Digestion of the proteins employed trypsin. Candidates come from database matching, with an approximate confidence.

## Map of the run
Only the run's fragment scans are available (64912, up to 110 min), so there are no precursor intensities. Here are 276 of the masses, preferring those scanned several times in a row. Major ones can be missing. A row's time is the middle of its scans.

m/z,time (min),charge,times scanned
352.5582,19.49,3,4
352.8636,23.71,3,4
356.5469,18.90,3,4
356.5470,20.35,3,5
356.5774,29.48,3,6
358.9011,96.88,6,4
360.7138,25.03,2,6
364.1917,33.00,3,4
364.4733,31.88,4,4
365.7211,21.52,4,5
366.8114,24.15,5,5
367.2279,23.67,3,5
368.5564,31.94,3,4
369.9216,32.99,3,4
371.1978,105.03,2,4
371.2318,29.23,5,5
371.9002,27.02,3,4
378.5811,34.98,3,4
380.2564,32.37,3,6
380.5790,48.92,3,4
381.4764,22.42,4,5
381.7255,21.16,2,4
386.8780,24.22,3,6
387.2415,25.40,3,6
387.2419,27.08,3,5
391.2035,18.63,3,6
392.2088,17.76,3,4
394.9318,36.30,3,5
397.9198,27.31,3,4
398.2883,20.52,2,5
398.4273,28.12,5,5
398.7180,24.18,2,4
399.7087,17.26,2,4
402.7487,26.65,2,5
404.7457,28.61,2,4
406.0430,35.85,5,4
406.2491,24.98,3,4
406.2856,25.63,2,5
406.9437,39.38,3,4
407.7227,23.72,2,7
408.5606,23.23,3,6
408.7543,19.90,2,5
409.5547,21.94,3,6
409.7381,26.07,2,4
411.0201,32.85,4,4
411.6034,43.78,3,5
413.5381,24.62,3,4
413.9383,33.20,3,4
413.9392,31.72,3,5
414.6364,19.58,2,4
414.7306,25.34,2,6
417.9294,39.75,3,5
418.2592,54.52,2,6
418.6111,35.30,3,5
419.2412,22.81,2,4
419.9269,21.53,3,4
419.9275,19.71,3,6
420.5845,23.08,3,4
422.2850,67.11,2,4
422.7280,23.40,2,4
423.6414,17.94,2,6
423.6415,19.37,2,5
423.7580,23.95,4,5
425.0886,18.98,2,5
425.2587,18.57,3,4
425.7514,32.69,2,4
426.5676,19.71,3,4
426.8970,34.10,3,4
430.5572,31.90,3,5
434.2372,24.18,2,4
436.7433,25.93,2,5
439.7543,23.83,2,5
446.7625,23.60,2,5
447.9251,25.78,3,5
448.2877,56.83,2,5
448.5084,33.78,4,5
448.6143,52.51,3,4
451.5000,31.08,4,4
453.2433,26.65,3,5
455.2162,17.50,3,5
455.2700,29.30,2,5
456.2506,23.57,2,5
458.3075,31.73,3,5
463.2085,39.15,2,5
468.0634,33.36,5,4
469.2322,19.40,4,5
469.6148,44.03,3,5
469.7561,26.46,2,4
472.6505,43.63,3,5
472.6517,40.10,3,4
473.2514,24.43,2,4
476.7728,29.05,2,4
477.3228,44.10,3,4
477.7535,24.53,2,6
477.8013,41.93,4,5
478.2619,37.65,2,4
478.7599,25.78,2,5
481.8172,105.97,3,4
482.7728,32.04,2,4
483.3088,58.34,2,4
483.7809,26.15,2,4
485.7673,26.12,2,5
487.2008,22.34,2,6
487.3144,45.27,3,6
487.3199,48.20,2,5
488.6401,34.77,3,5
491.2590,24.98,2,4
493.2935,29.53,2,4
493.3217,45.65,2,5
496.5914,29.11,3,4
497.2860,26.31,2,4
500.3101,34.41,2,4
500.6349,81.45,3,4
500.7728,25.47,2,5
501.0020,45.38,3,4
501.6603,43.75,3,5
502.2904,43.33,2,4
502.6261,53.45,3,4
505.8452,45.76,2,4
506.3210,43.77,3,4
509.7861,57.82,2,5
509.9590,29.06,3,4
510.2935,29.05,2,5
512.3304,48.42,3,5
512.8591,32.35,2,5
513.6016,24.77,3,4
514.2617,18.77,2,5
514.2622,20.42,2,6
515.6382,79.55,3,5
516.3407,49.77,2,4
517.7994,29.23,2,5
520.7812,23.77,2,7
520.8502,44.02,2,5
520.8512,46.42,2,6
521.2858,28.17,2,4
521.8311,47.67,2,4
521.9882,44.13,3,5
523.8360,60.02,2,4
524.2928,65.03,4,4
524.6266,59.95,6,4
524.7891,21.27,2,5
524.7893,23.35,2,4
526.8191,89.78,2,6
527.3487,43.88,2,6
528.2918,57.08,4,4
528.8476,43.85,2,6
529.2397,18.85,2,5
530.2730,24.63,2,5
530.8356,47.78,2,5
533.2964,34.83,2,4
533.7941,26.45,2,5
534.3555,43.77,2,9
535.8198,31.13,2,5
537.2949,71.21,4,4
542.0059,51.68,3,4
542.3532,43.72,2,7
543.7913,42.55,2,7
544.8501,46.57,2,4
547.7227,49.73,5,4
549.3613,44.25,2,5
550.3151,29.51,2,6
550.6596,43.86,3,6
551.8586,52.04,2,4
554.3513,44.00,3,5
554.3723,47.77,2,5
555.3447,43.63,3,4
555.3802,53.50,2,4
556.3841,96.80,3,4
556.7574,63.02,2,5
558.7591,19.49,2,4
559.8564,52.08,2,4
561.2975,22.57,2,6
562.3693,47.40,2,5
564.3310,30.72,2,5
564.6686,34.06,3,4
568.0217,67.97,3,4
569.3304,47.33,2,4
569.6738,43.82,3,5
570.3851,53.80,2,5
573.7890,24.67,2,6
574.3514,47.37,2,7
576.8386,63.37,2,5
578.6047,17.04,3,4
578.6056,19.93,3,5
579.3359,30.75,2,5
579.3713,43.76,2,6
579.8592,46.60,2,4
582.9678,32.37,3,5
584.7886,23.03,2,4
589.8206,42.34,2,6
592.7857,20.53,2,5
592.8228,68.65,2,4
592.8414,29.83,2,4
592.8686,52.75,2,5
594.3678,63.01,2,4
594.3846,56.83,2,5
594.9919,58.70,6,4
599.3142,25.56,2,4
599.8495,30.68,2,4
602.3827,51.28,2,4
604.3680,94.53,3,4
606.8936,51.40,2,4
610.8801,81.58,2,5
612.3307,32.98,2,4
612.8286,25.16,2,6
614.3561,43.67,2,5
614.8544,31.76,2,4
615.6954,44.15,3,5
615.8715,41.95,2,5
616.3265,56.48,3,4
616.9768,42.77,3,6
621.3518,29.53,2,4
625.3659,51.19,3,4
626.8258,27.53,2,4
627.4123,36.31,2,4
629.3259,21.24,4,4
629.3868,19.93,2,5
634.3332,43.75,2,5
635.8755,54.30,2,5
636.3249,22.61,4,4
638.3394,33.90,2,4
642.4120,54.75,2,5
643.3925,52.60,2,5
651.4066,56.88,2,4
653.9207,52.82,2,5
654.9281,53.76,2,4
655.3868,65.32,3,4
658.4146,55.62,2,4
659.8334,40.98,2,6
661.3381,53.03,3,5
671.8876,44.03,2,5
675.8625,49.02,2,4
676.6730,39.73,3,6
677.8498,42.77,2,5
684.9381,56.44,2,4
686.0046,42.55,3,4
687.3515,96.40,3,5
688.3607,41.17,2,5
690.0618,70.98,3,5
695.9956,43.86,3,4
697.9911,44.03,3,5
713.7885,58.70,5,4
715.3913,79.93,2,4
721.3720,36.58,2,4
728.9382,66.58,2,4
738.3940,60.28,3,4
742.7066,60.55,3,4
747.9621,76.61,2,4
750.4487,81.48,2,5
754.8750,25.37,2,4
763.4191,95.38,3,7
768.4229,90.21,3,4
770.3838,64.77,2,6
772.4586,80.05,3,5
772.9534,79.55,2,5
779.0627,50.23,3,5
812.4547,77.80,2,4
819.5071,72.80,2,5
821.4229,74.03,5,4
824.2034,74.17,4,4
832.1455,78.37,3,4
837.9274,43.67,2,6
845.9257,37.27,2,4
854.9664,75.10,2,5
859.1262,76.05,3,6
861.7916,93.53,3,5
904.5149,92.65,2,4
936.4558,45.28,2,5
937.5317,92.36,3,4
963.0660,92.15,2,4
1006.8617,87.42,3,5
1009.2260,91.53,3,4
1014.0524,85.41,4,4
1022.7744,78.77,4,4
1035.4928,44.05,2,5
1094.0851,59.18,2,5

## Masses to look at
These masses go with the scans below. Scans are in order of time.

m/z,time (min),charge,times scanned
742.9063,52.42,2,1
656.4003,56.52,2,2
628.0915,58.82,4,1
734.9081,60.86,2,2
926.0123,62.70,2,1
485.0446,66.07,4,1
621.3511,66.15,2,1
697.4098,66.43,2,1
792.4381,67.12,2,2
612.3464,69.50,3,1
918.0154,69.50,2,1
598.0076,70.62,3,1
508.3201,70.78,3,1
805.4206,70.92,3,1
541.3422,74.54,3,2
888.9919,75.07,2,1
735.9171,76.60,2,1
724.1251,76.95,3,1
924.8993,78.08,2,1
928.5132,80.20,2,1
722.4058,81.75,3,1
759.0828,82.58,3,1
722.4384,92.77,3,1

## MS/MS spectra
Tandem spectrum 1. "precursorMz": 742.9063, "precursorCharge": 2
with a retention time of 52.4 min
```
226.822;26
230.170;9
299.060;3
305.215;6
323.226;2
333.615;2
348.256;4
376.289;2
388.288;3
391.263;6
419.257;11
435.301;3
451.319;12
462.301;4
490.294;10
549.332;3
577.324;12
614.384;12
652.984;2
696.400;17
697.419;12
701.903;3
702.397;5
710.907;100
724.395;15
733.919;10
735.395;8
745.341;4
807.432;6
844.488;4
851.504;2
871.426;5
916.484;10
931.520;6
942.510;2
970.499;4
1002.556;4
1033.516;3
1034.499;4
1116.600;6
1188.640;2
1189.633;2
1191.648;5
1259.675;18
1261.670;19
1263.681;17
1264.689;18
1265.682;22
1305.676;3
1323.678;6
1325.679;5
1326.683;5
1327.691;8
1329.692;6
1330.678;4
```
ID: [TMTpro]-NASFM[Oxidation]YK[TMTpro]
How sure: 99%
Peak annotations: 451.32 y(1) +K[TMTpro], 614.38 y(2) +Y, 419.26 b(1) +[TMTpro]-N, 490.29 b(2) +A, 577.32 b(3) +S, 724.40 b(4) +F, 871.43 b(5) +M[Oxidation], 1034.50 b(6) +Y, 697.42 y(3)-64, 844.49 y(4)-64, 931.52 y(5)-64, 1002.56 y(6)-64, 807.43 b(5)-64, 970.50 b(6)-64, 391.26 a(1), 462.30 a(2), 549.33 a(3), 696.40 a(4), 710.91 p-64^2, 305.22 tag ion

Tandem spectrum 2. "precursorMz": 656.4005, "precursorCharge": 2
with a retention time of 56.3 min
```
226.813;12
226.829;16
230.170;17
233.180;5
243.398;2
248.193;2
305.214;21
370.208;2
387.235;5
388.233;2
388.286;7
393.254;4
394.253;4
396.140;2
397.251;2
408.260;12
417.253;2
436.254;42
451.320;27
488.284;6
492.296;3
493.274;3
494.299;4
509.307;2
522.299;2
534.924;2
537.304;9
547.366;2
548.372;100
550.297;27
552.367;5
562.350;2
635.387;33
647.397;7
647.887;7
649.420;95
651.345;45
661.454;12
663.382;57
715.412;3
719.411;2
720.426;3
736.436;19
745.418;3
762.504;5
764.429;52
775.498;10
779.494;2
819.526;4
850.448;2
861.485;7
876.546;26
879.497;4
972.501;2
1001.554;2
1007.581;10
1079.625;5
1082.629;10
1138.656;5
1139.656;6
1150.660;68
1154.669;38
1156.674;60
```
ID: [TMTpro]-MGGIPTK[TMTpro]
How sure: 99%
Peak annotations: 451.32 y(1) +K[TMTpro], 552.37 y(2) +T, 649.42 y(3) +P, 762.50 y(4) +I, 819.53 y(5) +G, 876.55 y(6) +G, 436.25 b(1) +[TMTpro]-M, 493.27 b(2) +G, 550.30 b(3) +G, 663.38 b(4) +I, 861.49 b(6) +PT, 408.26 a(1), 522.30 a(3), 635.39 a(4), 647.40 p-18^2, 647.89 p-17^2, 305.21 tag ion

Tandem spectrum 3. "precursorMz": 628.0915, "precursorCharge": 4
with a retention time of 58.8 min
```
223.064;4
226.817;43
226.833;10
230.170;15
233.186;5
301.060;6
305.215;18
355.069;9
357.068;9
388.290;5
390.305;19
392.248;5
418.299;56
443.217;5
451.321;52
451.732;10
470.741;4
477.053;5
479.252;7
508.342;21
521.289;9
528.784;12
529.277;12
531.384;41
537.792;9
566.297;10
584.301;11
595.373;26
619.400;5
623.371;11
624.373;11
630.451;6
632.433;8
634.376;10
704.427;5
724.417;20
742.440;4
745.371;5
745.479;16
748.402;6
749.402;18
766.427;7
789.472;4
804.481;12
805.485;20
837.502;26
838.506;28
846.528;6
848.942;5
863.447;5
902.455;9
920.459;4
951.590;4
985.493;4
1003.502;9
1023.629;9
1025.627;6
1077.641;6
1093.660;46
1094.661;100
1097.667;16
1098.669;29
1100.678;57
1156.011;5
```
ID: [TMTpro]-IIVDTYGGHGAHGGGAFSGK[TMTpro]
How sure: 99%
Peak annotations: 451.32 y(1) +K[TMTpro], 508.34 y(2) +G, 595.37 y(3) +S, 742.44 y(4) +F, 418.30 b(1) +[TMTpro]-I, 531.38 b(2) +I, 630.45 b(3) +V, 745.48 b(4) +D, 846.53 b(5) +T, 848.94 b(15)^2, 566.30 b(15)^3, 390.31 a(1), 305.22 tag ion

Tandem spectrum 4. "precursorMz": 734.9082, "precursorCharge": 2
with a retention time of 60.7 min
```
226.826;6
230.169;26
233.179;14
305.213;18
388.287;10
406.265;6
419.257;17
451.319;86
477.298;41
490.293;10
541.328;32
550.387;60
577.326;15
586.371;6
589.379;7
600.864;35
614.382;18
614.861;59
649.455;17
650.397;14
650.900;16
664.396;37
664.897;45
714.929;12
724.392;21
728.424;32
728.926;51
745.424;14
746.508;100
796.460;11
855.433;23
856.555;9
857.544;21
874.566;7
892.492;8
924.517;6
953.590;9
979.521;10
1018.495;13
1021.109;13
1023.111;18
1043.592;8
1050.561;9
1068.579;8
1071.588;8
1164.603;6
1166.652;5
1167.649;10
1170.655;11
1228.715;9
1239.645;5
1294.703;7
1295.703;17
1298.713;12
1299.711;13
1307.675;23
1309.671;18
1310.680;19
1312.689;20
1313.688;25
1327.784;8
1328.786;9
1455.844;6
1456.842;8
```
Against scan 1, this peptide measures about 16.00 Da lighter. The peaks in common include scan 1's b(1), b(2), b(3), b(4), y(1) and y(2). Moved by the same mass: scan 1's b(5) to 855.43, b(6) to 1018.50.
ID: [TMTpro]-NASFMYK[TMTpro]
How sure: 99%
Peak annotations: 451.32 y(1) +K[TMTpro], 614.38 y(2) +Y, 745.42 y(3) +M, 892.49 y(4) +F, 979.52 y(5) +S, 1050.56 y(6) +A, 419.26 b(1) +[TMTpro]-N, 490.29 b(2) +A, 577.33 b(3) +S, 724.39 b(4) +F, 855.43 b(5) +M, 1018.50 b(6) +Y, 305.21 tag ion
Further peaks fit a co-eluting peptide: [TMTpro]-TK[TMTpro]DQFVQPVVK[TMTpro] (3+, m/z 734.45): 550.39 y(2), 649.46 y(3), 746.51 y(4), 874.57 y(5), 953.59 b(3), 1228.72 b(5), 1327.78 b(6), 1455.84 b(7)

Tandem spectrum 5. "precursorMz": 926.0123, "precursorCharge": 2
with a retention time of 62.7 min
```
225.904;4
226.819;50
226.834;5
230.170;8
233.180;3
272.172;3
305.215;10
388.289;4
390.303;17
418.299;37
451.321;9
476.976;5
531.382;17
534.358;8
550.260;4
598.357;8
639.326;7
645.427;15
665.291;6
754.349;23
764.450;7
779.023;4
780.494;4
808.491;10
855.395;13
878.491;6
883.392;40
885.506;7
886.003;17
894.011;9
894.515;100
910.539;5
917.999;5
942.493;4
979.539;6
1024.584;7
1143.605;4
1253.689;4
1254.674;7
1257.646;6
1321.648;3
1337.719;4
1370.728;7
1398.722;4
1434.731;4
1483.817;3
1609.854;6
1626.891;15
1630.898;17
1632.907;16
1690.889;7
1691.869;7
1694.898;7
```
ID: [TMTpro]-ILNYTNTEM[Oxidation]K[TMTpro]
How sure: 99%
Peak annotations: 451.32 y(1) +K[TMTpro], 598.36 y(2) +M[Oxidation], 942.49 y(5) +NTE, 418.30 b(1) +[TMTpro]-I, 531.38 b(2) +L, 645.43 b(3) +N, 808.49 b(4) +Y, 534.36 y(2)-64, 764.45 y(4)-64, 878.49 y(5)-64, 979.54 y(6)-64, 390.30 a(1), 780.49 a(4), 894.01 p-64^2, 305.22 tag ion

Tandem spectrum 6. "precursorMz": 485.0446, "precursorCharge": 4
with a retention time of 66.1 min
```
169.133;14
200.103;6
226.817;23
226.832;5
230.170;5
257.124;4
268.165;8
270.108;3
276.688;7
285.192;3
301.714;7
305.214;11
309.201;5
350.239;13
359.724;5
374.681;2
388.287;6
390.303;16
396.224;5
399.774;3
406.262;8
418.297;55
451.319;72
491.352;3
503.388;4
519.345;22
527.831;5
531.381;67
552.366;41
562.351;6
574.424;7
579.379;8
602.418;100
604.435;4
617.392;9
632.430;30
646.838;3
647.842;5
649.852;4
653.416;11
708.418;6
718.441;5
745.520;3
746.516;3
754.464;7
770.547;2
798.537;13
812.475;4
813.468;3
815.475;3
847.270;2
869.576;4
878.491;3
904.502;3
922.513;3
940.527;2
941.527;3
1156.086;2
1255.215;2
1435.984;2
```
ID: [TMTpro]-ILAPVAQGETTTK[TMTpro]
How sure: 99%
Peak annotations: 451.32 y(1) +K[TMTpro], 552.37 y(2) +T, 276.69 y(2)^2, 653.42 y(3) +T, 754.46 y(4) +T, 940.53 y(6) +GE, 418.30 b(1) +[TMTpro]-I, 531.38 b(2) +L, 602.42 b(3) +A, 798.54 b(5) +PV, 869.58 b(6) +A, 922.51 y(6)-18, 390.30 a(1), 503.39 a(2), 574.42 a(3), 770.55 a(5), 200.10 int AQ, 257.12 int AQG, 268.17 int APV, 396.22 int PVAQ, 305.21 tag ion

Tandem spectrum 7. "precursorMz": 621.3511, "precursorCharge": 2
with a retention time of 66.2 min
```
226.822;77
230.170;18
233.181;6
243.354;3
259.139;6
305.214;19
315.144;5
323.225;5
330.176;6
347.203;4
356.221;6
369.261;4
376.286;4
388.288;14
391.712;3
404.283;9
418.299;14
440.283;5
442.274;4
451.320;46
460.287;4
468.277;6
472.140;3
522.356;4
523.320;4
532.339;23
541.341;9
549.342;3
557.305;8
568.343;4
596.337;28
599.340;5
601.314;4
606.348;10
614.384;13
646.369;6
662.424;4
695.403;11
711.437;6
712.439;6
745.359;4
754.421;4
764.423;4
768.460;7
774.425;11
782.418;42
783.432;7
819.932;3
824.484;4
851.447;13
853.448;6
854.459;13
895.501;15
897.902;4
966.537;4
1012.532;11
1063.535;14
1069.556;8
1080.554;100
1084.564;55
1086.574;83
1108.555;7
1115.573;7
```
ID: [TMTpro]-YGAWLATR
How sure: 99%
Peak annotations: 347.20 y(3) +ATR, 460.29 y(4) +L, 646.37 y(5) +W, 774.43 y(7) +GA, 468.28 b(1) +[TMTpro]-Y, 596.34 b(3) +GA, 782.42 b(4) +W, 895.50 b(5) +L, 966.54 b(6) +A, 259.14 y(2)-17, 330.18 y(3)-17, 442.27 y(4)-18, 440.28 a(1), 568.34 a(3), 754.42 a(4), 305.21 tag ion

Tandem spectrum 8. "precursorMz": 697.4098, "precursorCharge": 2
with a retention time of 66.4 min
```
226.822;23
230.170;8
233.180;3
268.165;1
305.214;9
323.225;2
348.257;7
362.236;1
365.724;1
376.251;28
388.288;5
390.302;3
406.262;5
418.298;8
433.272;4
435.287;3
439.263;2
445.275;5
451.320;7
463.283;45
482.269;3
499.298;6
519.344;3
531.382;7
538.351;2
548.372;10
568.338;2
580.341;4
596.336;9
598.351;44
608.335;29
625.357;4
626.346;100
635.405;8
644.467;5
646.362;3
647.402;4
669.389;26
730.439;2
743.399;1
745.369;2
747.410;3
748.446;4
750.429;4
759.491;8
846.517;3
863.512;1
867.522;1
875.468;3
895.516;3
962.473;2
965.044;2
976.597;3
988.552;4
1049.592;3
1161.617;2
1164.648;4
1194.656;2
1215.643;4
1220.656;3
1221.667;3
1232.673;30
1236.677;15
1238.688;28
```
ID: [TMTpro]-TLQTFPGIGR
How sure: 90%
Peak annotations: 499.30 y(5), 646.36 y(6) +F, 747.41 y(7) +T, 875.47 y(8) +Q, 988.55 y(9) +L, 406.26 b(1) +[TMTpro]-T, 519.34 b(2) +L, 647.40 b(3) +Q, 748.45 b(4) +T, 895.52 b(5) +F, 1049.59 b(7) +PG, 482.27 y(5)-17, 730.44 b(4)-18, 867.52 a(5), 305.21 tag ion

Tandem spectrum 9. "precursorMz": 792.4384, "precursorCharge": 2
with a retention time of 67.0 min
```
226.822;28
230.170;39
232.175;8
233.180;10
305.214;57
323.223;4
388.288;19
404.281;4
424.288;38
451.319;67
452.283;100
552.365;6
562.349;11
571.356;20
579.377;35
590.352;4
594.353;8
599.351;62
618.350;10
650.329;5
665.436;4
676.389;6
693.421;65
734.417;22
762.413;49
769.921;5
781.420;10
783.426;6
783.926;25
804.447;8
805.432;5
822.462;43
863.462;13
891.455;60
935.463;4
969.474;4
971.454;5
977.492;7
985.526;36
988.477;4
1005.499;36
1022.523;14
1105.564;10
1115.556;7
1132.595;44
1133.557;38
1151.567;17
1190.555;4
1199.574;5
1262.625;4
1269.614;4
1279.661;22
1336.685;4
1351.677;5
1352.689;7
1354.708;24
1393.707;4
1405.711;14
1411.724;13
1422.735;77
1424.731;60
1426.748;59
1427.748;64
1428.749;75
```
ID: [TMTpro]-FFYENQK[TMTpro]
How sure: 99%
Peak annotations: 451.32 y(1) +K[TMTpro], 579.38 y(2) +Q, 693.42 y(3) +N, 822.46 y(4) +E, 985.53 y(5) +Y, 1132.60 y(6) +F, 452.28 b(1) +[TMTpro]-F, 599.35 b(2) +F, 762.41 b(3) +Y, 891.46 b(4) +E, 1005.50 b(5) +N, 1133.56 b(6) +Q, 562.35 y(2)-17, 676.39 y(3)-17, 804.45 y(4)-18, 805.43 y(4)-17, 988.48 b(5)-17, 1115.56 b(6)-18, 424.29 a(1), 571.36 a(2), 734.42 a(3), 863.46 a(4), 1105.56 a(6), 783.43 p-18^2, 783.93 p-17^2, 305.21 tag ion

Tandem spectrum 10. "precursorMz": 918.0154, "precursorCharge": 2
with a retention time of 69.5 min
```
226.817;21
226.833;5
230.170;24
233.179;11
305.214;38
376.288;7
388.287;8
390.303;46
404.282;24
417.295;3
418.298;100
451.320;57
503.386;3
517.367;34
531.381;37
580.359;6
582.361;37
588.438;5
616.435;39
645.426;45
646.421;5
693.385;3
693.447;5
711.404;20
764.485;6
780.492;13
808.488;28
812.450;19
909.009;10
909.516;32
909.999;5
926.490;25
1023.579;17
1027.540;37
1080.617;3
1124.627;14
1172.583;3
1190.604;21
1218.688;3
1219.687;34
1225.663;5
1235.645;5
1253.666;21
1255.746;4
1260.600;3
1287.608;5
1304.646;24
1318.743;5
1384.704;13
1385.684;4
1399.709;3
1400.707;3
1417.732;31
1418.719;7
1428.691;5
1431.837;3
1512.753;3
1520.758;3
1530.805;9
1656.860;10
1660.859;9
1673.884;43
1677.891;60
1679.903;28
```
Against scan 5, this peptide measures about 15.99 Da lighter. The peaks in common include scan 5's b(1), b(2), b(3), b(4) and y(1). Shifted by that mass: that scan's y(2) to 582.36, y(5) to 926.49.
ID: [TMTpro]-ILNYTNTEMK[TMTpro]
How sure: 99%
Peak annotations: 451.32 y(1) +K[TMTpro], 582.36 y(2) +M, 711.40 y(3) +E, 812.45 y(4) +T, 926.49 y(5) +N, 1027.54 y(6) +T, 1190.60 y(7) +Y, 1304.65 y(8) +N, 1417.73 y(9) +L, 418.30 b(1) +[TMTpro]-I, 531.38 b(2) +L, 645.43 b(3) +N, 808.49 b(4) +Y, 1023.58 b(6) +TN, 1124.63 b(7) +T, 1253.67 b(8) +E, 1384.70 b(9) +M, 1172.58 y(7)-18, 1399.71 y(9)-18, 1400.71 y(9)-17, 390.30 a(1), 503.39 a(2), 780.49 a(4), 909.01 p-18^2, 305.21 tag ion

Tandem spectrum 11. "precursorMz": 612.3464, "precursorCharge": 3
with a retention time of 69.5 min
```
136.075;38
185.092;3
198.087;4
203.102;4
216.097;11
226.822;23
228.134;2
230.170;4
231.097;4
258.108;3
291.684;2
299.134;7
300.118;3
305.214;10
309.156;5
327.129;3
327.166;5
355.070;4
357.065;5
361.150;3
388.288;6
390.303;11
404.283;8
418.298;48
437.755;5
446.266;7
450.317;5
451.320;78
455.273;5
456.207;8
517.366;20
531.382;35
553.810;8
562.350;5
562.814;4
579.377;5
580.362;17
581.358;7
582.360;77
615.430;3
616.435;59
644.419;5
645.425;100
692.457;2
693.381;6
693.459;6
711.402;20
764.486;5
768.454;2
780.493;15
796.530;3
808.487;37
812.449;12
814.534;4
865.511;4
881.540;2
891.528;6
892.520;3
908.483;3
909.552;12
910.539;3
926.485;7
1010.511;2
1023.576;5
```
The same neutral mass as scan 10, in a different charge state and at about the same time. The peaks in common include scan 10's b(3), b(4), b(6), y(1), y(2), y(3), y(4) and y(5).
ID: [TMTpro]-ILNYTNTEMK[TMTpro]
How sure: 99%
Peak annotations: 451.32 y(1) +K[TMTpro], 582.36 y(2) +M, 291.68 y(2)^2, 711.40 y(3) +E, 812.45 y(4) +T, 926.49 y(5) +N, 418.30 b(1) +[TMTpro]-I, 531.38 b(2) +L, 645.43 b(3) +N, 808.49 b(4) +Y, 1023.58 b(6) +TN, 908.48 y(5)-18, 1010.51 y(6)-17, 891.53 b(5)-18, 390.30 a(1), 780.49 a(4), 198.09 int TN-18, 203.10 int TE-28, 216.10 int TN, 228.13 int LN, 231.10 int TE, 136.08 Y immonium, 305.21 tag ion

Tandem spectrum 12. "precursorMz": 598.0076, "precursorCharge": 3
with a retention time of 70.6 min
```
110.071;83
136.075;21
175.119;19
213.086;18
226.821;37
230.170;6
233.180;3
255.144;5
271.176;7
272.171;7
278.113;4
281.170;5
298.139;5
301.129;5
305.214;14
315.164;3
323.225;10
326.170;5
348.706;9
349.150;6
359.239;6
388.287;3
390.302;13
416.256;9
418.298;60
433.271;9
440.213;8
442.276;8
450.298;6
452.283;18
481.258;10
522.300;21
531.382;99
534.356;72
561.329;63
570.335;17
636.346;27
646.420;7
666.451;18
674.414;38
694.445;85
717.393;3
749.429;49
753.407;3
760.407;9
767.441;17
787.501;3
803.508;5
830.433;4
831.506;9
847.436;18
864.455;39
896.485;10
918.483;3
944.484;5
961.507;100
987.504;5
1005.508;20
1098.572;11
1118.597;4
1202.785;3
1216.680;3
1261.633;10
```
ID: [TMTpro]-LIYHPDINYALR
How sure: 99%
Peak annotations: 175.12 y(1) +R, 359.24 y(3) +AL, 522.30 y(4) +Y, 636.35 y(5) +N, 749.43 y(6) +I, 864.46 y(7) +D, 961.51 y(8) +P, 481.26 y(8)^2, 1098.57 y(9) +H, 1261.63 y(10) +Y, 418.30 b(1) +[TMTpro]-L, 531.38 b(2) +I, 694.45 b(3) +Y, 831.51 b(4) +H, 416.26 b(4)^2, 717.39 b(9)^2, 271.18 y(2)-17, 847.44 y(7)-17, 944.48 y(8)-17, 390.30 a(1), 666.45 a(3), 803.51 a(4), 213.09 int PD, 278.11 int NY, 301.13 int YH, 326.17 int PDI, 349.15 int NYA, 440.21 int PDIN, 110.07 H immonium, 136.08 Y immonium, 305.21 tag ion

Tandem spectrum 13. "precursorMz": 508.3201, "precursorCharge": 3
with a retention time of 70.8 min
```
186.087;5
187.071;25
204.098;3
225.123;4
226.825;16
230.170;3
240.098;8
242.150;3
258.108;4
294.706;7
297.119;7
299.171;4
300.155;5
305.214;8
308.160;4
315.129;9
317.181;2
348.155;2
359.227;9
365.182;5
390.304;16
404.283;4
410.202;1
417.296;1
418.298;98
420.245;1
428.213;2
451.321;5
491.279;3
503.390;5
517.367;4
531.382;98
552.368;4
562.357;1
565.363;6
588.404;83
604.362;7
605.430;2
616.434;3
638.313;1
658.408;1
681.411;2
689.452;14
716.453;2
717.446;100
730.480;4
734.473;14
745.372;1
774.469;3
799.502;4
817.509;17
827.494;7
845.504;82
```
ID: [TMTpro]-DAILGAINK[TMTpro]
How sure: 99%
Peak annotations: 451.32 y(1) +K[TMTpro], 565.36 y(2) +N, 420.25 b(1) +[TMTpro]-D, 491.28 b(2) +A, 604.36 b(3) +I, 717.45 b(4) +L, 774.47 b(5) +G, 845.50 b(6) +A, 827.49 b(6)-18, 689.45 a(4), 817.51 a(6), 242.15 int LGA, 299.17 int AIN, 305.21 tag ion

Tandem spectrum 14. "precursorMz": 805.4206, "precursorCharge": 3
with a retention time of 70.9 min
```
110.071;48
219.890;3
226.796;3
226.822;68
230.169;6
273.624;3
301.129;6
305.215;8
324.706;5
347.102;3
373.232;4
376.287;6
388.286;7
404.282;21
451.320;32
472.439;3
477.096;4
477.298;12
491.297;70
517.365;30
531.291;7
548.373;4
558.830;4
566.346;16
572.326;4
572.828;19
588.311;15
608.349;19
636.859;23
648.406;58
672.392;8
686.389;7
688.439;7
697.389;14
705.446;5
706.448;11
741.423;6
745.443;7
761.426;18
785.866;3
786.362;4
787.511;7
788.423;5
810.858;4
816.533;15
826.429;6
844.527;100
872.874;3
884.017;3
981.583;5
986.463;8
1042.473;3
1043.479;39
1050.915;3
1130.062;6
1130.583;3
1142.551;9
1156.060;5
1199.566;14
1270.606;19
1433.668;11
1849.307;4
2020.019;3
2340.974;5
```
ID: [TMTpro]-VIMPVHYAGVGC[Carbamidomethyl]EMDK[TMTpro]
How sure: 99%
Peak annotations: 451.32 y(1) +K[TMTpro], 566.35 y(2) +D, 697.39 y(3) +M, 826.43 y(4) +E, 986.46 y(5) +C[Carbamidomethyl], 1043.48 y(6) +G, 1142.55 y(7) +V, 1199.57 y(8) +G, 1270.61 y(9) +A, 1433.67 y(10) +Y, 785.87 y(11)^2 +H, 404.28 b(1) +[TMTpro]-V, 517.37 b(2) +I, 648.41 b(3) +M, 844.53 b(5) +PV, 981.58 b(6) +H, 491.30 b(6)^2, 572.83 b(7)^2 +Y, 608.35 b(8)^2 +A, 636.86 b(9)^2 +G, 686.39 b(10)^2 +V, 376.29 a(1), 816.53 a(5), 301.13 int HY, 347.10 int GC[Carbamidomethyl]E, 110.07 H immonium, 305.22 tag ion, 786.36 y(11)^2 iso1

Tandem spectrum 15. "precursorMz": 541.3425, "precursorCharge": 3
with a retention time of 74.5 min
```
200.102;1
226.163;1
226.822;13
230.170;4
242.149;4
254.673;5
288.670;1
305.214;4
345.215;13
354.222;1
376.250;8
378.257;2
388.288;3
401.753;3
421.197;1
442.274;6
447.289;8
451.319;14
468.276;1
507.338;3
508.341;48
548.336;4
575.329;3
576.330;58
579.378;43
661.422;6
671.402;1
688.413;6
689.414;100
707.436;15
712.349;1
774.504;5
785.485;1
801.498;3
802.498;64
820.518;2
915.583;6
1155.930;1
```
ID: [TMTpro]-AAELLIQAGK[TMTpro]
How sure: 99%
Peak annotations: 451.32 y(1) +K[TMTpro], 226.16 y(1)^2, 508.34 y(2) +G, 254.67 y(2)^2, 579.38 y(3) +A, 707.44 y(4) +Q, 354.22 y(4)^2, 820.52 y(5) +I, 376.25 b(1) +[TMTpro]-A, 447.29 b(2) +A, 576.33 b(3) +E, 689.41 b(4) +L, 802.50 b(5) +L, 915.58 b(6) +I, 671.40 b(4)-18, 548.34 a(3), 661.42 a(4), 774.50 a(5), 200.10 int QA, 242.15 int IQ, 305.21 tag ion

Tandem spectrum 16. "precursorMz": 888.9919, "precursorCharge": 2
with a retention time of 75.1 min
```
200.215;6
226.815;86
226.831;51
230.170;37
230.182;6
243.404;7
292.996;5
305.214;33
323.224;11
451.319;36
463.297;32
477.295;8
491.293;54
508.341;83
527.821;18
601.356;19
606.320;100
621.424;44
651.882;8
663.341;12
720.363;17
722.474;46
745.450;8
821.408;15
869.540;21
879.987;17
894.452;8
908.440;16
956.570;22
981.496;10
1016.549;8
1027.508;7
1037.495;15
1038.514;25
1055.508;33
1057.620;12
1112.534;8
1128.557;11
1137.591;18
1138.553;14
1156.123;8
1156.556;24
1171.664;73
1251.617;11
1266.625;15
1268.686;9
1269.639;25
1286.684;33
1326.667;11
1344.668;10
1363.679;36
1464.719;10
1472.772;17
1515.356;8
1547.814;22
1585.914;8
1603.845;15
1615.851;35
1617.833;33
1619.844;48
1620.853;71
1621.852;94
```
ID: [TMTpro]-WN[Deamidated]GGTSFTLGK[TMTpro]
How sure: 99%
Peak annotations: 451.32 y(1) +K[TMTpro], 508.34 y(2) +G, 621.42 y(3) +L, 722.47 y(4) +T, 869.54 y(5) +F, 956.57 y(6) +S, 1057.62 y(7) +T, 1171.66 y(9) +GG, 1286.68 y(10) +N[Deamidated], 491.29 b(1) +[TMTpro]-W, 606.32 b(2) +N[Deamidated], 663.34 b(3) +G, 720.36 b(4) +G, 821.41 b(5) +T, 908.44 b(6) +S, 1055.51 b(7) +F, 1156.56 b(8) +T, 1269.64 b(9) +L, 1326.67 b(10) +G, 1268.69 y(10)-18, 1037.50 b(7)-18, 1138.55 b(8)-18, 463.30 a(1), 1027.51 a(7), 1128.56 a(8), 879.99 p-18^2, 305.21 tag ion

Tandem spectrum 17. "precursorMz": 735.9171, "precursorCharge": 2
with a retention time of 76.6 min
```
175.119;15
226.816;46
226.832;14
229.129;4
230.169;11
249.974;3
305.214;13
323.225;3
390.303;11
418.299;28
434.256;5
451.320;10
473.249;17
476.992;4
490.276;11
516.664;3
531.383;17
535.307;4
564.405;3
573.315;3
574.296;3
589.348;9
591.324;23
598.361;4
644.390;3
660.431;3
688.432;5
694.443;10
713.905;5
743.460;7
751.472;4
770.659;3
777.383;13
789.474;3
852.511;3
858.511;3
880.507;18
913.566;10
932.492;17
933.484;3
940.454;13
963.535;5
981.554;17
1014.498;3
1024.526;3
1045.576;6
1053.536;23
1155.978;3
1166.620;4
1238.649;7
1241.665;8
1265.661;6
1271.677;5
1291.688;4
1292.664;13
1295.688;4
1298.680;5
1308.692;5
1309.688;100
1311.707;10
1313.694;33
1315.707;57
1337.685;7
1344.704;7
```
ID: [TMTpro]-LLYGETPFAR
How sure: 99%
Peak annotations: 175.12 y(1) +R, 490.28 y(4) +PFA, 591.32 y(5) +T, 777.38 y(7) +GE, 940.45 y(8) +Y, 1053.54 y(9) +L, 418.30 b(1) +[TMTpro]-L, 531.38 b(2) +L, 694.44 b(3) +Y, 751.47 b(4) +G, 880.51 b(5) +E, 981.55 b(6) +T, 229.13 y(2)-17, 473.25 y(4)-17, 573.32 y(5)-18, 574.30 y(5)-17, 963.54 b(6)-18, 390.30 a(1), 852.51 a(5), 305.21 tag ion

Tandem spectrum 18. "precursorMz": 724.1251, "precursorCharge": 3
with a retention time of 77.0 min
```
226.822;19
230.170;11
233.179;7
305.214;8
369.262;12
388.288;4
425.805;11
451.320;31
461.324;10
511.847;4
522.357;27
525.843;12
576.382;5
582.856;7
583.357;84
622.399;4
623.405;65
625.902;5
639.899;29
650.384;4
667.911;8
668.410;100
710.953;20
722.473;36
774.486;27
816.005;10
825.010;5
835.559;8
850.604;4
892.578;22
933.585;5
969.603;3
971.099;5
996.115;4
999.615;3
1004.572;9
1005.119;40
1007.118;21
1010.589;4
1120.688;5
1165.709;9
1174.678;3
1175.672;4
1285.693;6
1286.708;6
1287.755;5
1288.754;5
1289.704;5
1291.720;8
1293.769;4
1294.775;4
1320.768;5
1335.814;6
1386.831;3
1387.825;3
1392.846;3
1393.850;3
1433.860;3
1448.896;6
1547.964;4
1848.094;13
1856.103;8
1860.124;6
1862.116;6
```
ID: [TMTpro]-K[TMTpro]IAEDLGLVTAK[TMTpro]
How sure: 99%
Peak annotations: 451.32 y(1) +K[TMTpro], 522.36 y(2) +A, 623.41 y(3) +T, 722.47 y(4) +V, 835.56 y(5) +L, 892.58 y(6) +G, 1120.69 y(8) +DL, 1320.77 y(10) +AE, 1433.86 y(11) +I, 369.26 b(1)^2 +[TMTpro]-K[TMTpro], 850.60 b(2) +I, 425.81 b(2)^2, 461.32 b(3)^2 +A, 525.84 b(4)^2 +E, 1165.71 b(5) +D, 583.36 b(5)^2, 639.90 b(6)^2 +L, 1335.81 b(7) +G, 668.41 b(7)^2, 1448.90 b(8) +L, 1547.96 b(9) +V, 774.49 b(9)^2, 825.01 b(10)^2 +T, 816.01 b(10)-18^2, 305.21 tag ion

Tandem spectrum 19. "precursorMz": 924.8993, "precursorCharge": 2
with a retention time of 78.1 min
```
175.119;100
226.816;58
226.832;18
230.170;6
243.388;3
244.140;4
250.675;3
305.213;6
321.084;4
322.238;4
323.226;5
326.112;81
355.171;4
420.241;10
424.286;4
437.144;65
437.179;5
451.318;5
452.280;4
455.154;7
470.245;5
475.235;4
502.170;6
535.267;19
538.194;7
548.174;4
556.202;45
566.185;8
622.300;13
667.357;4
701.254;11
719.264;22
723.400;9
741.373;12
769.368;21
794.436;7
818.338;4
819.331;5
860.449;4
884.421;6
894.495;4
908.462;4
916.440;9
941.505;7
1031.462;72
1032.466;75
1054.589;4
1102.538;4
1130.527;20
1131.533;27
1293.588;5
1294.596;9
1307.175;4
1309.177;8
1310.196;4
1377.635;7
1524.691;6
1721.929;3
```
ID: [TMTpro]-DDSFFDVYTEC[Trioxidation]R
How sure: 90%
Peak annotations: 175.12 y(1) +R, 326.11 y(2) +C[Trioxidation], 455.15 y(3) +E, 556.20 y(4) +T, 719.26 y(5) +Y, 818.34 y(6) +V, 420.24 b(1) +[TMTpro]-D, 535.27 b(2) +D, 622.30 b(3) +S, 769.37 b(4) +F, 916.44 b(5) +F, 1031.46 b(6) +D, 1130.53 b(7) +V, 1293.59 b(8) +Y, 437.14 y(3)-18, 538.19 y(4)-18, 701.25 y(5)-18, 741.37 a(4), 1102.54 a(7), 305.21 tag ion, 1032.47 b(6) iso1, 1131.53 b(7) iso1

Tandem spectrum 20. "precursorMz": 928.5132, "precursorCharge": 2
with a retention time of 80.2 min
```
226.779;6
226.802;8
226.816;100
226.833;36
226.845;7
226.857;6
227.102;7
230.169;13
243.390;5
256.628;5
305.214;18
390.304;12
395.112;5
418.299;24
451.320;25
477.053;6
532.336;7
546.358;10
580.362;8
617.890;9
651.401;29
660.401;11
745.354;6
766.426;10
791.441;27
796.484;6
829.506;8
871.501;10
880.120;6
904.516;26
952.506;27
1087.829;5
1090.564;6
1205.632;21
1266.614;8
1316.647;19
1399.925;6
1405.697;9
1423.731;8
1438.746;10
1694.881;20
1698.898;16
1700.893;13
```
ID: [TMTpro]-IGANMIWDAEK[TMTpro]
How sure: 99%
Peak annotations: 451.32 y(1) +K[TMTpro], 580.36 y(2) +E, 651.40 y(3) +A, 766.43 y(4) +D, 952.51 y(5) +W, 418.30 b(1) +[TMTpro]-I, 546.36 b(3) +GA, 660.40 b(4) +N, 791.44 b(5) +M, 904.52 b(6) +I, 1205.63 b(8) +WD, 390.30 a(1), 305.21 tag ion

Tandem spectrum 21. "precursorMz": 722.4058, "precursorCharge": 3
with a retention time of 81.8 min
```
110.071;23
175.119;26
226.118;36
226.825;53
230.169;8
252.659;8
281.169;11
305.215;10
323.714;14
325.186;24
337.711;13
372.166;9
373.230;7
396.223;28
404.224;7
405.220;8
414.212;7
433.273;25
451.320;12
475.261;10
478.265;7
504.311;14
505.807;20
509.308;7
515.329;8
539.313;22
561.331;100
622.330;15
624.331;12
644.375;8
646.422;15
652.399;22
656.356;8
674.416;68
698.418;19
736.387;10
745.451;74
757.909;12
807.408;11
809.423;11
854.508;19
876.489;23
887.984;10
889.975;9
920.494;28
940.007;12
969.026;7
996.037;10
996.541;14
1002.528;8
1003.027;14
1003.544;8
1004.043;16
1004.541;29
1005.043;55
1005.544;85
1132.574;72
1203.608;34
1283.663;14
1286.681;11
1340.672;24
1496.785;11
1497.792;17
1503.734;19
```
ID: [TMTpro]-SFIPFSGDRPLEQVIR
How sure: 90%
Peak annotations: 175.12 y(1) +R, 515.33 y(4) +QVI, 644.38 y(5) +E, 854.51 y(7) +PL, 505.81 y(8)^2 +R, 539.31 b(2) +[TMTpro]-SF, 652.40 b(3) +I, 656.36 b(9)^2, 889.98 b(13)^2, 996.04 b(15)^2 +VI, 1496.79 y(13)-17, 305.22 tag ion, 996.54 b(15)^2 iso1, 1497.79 y(13)-17 iso1
Further peaks fit a co-eluting peptide: [TMTpro]-QAGIAMPQVAIYHAPDINAFATGAR (4+, m/z 722.64): 404.22 y(4), 475.26 y(5), 504.31 b(2), 561.33 b(3), 622.33 y(6), 674.42 b(4), 745.45 b(5), 807.41 y(8), 876.49 b(6), 920.49 y(9), 1132.57 y(11), 1203.61 y(12), 1340.67 y(13), 1503.73 y(14)

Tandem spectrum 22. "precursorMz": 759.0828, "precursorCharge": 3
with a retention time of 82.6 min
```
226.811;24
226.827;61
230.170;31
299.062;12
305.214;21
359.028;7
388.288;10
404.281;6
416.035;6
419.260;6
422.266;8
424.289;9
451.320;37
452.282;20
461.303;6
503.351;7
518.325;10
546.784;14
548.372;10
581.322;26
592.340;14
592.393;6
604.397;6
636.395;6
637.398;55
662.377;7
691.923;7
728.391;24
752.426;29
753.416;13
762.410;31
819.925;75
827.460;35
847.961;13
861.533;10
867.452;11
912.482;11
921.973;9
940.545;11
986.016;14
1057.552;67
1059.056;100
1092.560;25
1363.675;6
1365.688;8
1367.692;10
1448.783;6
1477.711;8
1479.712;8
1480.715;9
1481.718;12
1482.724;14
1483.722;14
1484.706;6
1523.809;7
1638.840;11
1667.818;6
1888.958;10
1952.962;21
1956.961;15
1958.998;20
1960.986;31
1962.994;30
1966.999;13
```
ID: [TMTpro]-FEFVLSRPQDDWK[TMTpro]
How sure: 99%
Peak annotations: 451.32 y(1) +K[TMTpro], 637.40 y(2) +W, 752.43 y(3) +D, 867.45 y(4) +D, 1092.56 y(6) +PQ, 546.78 y(6)^2, 1448.78 y(9) +LSR, 847.96 y(11)^2 +FV, 912.48 y(12)^2 +E, 452.28 b(1) +[TMTpro]-F, 581.32 b(2) +E, 728.39 b(3) +F, 827.46 b(4) +V, 940.55 b(5) +L, 592.34 b(7)^2 +SR, 1523.81 b(10) +PQD, 762.41 b(10)^2, 1638.84 b(11) +D, 819.93 b(11)^2, 424.29 a(1), 305.21 tag ion

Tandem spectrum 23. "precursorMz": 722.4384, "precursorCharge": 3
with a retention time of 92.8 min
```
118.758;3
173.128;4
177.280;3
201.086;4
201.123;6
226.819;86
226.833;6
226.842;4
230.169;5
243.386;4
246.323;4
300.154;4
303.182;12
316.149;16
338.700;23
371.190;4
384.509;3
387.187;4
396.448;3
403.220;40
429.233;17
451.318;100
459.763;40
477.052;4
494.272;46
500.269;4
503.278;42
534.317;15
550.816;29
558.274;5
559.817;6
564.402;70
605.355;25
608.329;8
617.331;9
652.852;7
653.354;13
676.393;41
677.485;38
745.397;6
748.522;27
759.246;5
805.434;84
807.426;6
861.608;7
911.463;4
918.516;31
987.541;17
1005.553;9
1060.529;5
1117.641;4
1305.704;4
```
ID: [TMTpro]-TQAAELSLDALALLK[TMTpro]
How sure: 99%
Peak annotations: 451.32 y(1) +K[TMTpro], 564.40 y(2) +L, 677.49 y(3) +L, 748.52 y(4) +A, 861.61 y(5) +L, 534.32 b(2) +[TMTpro]-TQ, 605.36 b(3) +A, 676.39 b(4) +A, 805.43 b(5) +E, 918.52 b(6) +L, 1005.55 b(7) +S, 987.54 b(7)-18, 173.13 int LS-28, 201.09 int AE, 201.12 int LS, 300.15 int LDA, 316.15 int SLD, 371.19 int DALA, 387.19 int SLDA, 429.23 int LSLD

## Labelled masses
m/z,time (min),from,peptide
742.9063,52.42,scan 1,[TMTpro]-NASFM[Oxidation]YK[TMTpro]
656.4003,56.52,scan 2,[TMTpro]-MGGIPTK[TMTpro]
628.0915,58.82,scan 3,[TMTpro]-IIVDTYGGHGAHGGGAFSGK[TMTpro]
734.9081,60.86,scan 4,[TMTpro]-NASFMYK[TMTpro]
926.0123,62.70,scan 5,[TMTpro]-ILNYTNTEM[Oxidation]K[TMTpro]
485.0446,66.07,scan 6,[TMTpro]-ILAPVAQGETTTK[TMTpro]
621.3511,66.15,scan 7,[TMTpro]-YGAWLATR
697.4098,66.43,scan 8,[TMTpro]-TLQTFPGIGR
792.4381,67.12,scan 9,[TMTpro]-FFYENQK[TMTpro]
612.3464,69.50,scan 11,[TMTpro]-ILNYTNTEMK[TMTpro]
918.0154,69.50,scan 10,[TMTpro]-ILNYTNTEMK[TMTpro]
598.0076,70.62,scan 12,[TMTpro]-LIYHPDINYALR
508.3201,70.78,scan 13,[TMTpro]-DAILGAINK[TMTpro]
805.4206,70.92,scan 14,[TMTpro]-VIMPVHYAGVGC[Carbamidomethyl]EMDK[TMTpro]
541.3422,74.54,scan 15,[TMTpro]-AAELLIQAGK[TMTpro]
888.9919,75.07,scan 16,[TMTpro]-WN[Deamidated]GGTSFTLGK[TMTpro]
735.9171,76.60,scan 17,[TMTpro]-LLYGETPFAR
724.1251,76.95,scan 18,[TMTpro]-K[TMTpro]IAEDLGLVTAK[TMTpro]
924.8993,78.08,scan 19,[TMTpro]-DDSFFDVYTEC[Trioxidation]R
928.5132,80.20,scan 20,[TMTpro]-IGANMIWDAEK[TMTpro]
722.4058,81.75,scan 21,[TMTpro]-SFIPFSGDRPLEQVIR
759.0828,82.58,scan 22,[TMTpro]-FEFVLSRPQDDWK[TMTpro]
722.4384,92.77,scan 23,[TMTpro]-TQAAELSLDALALLK[TMTpro]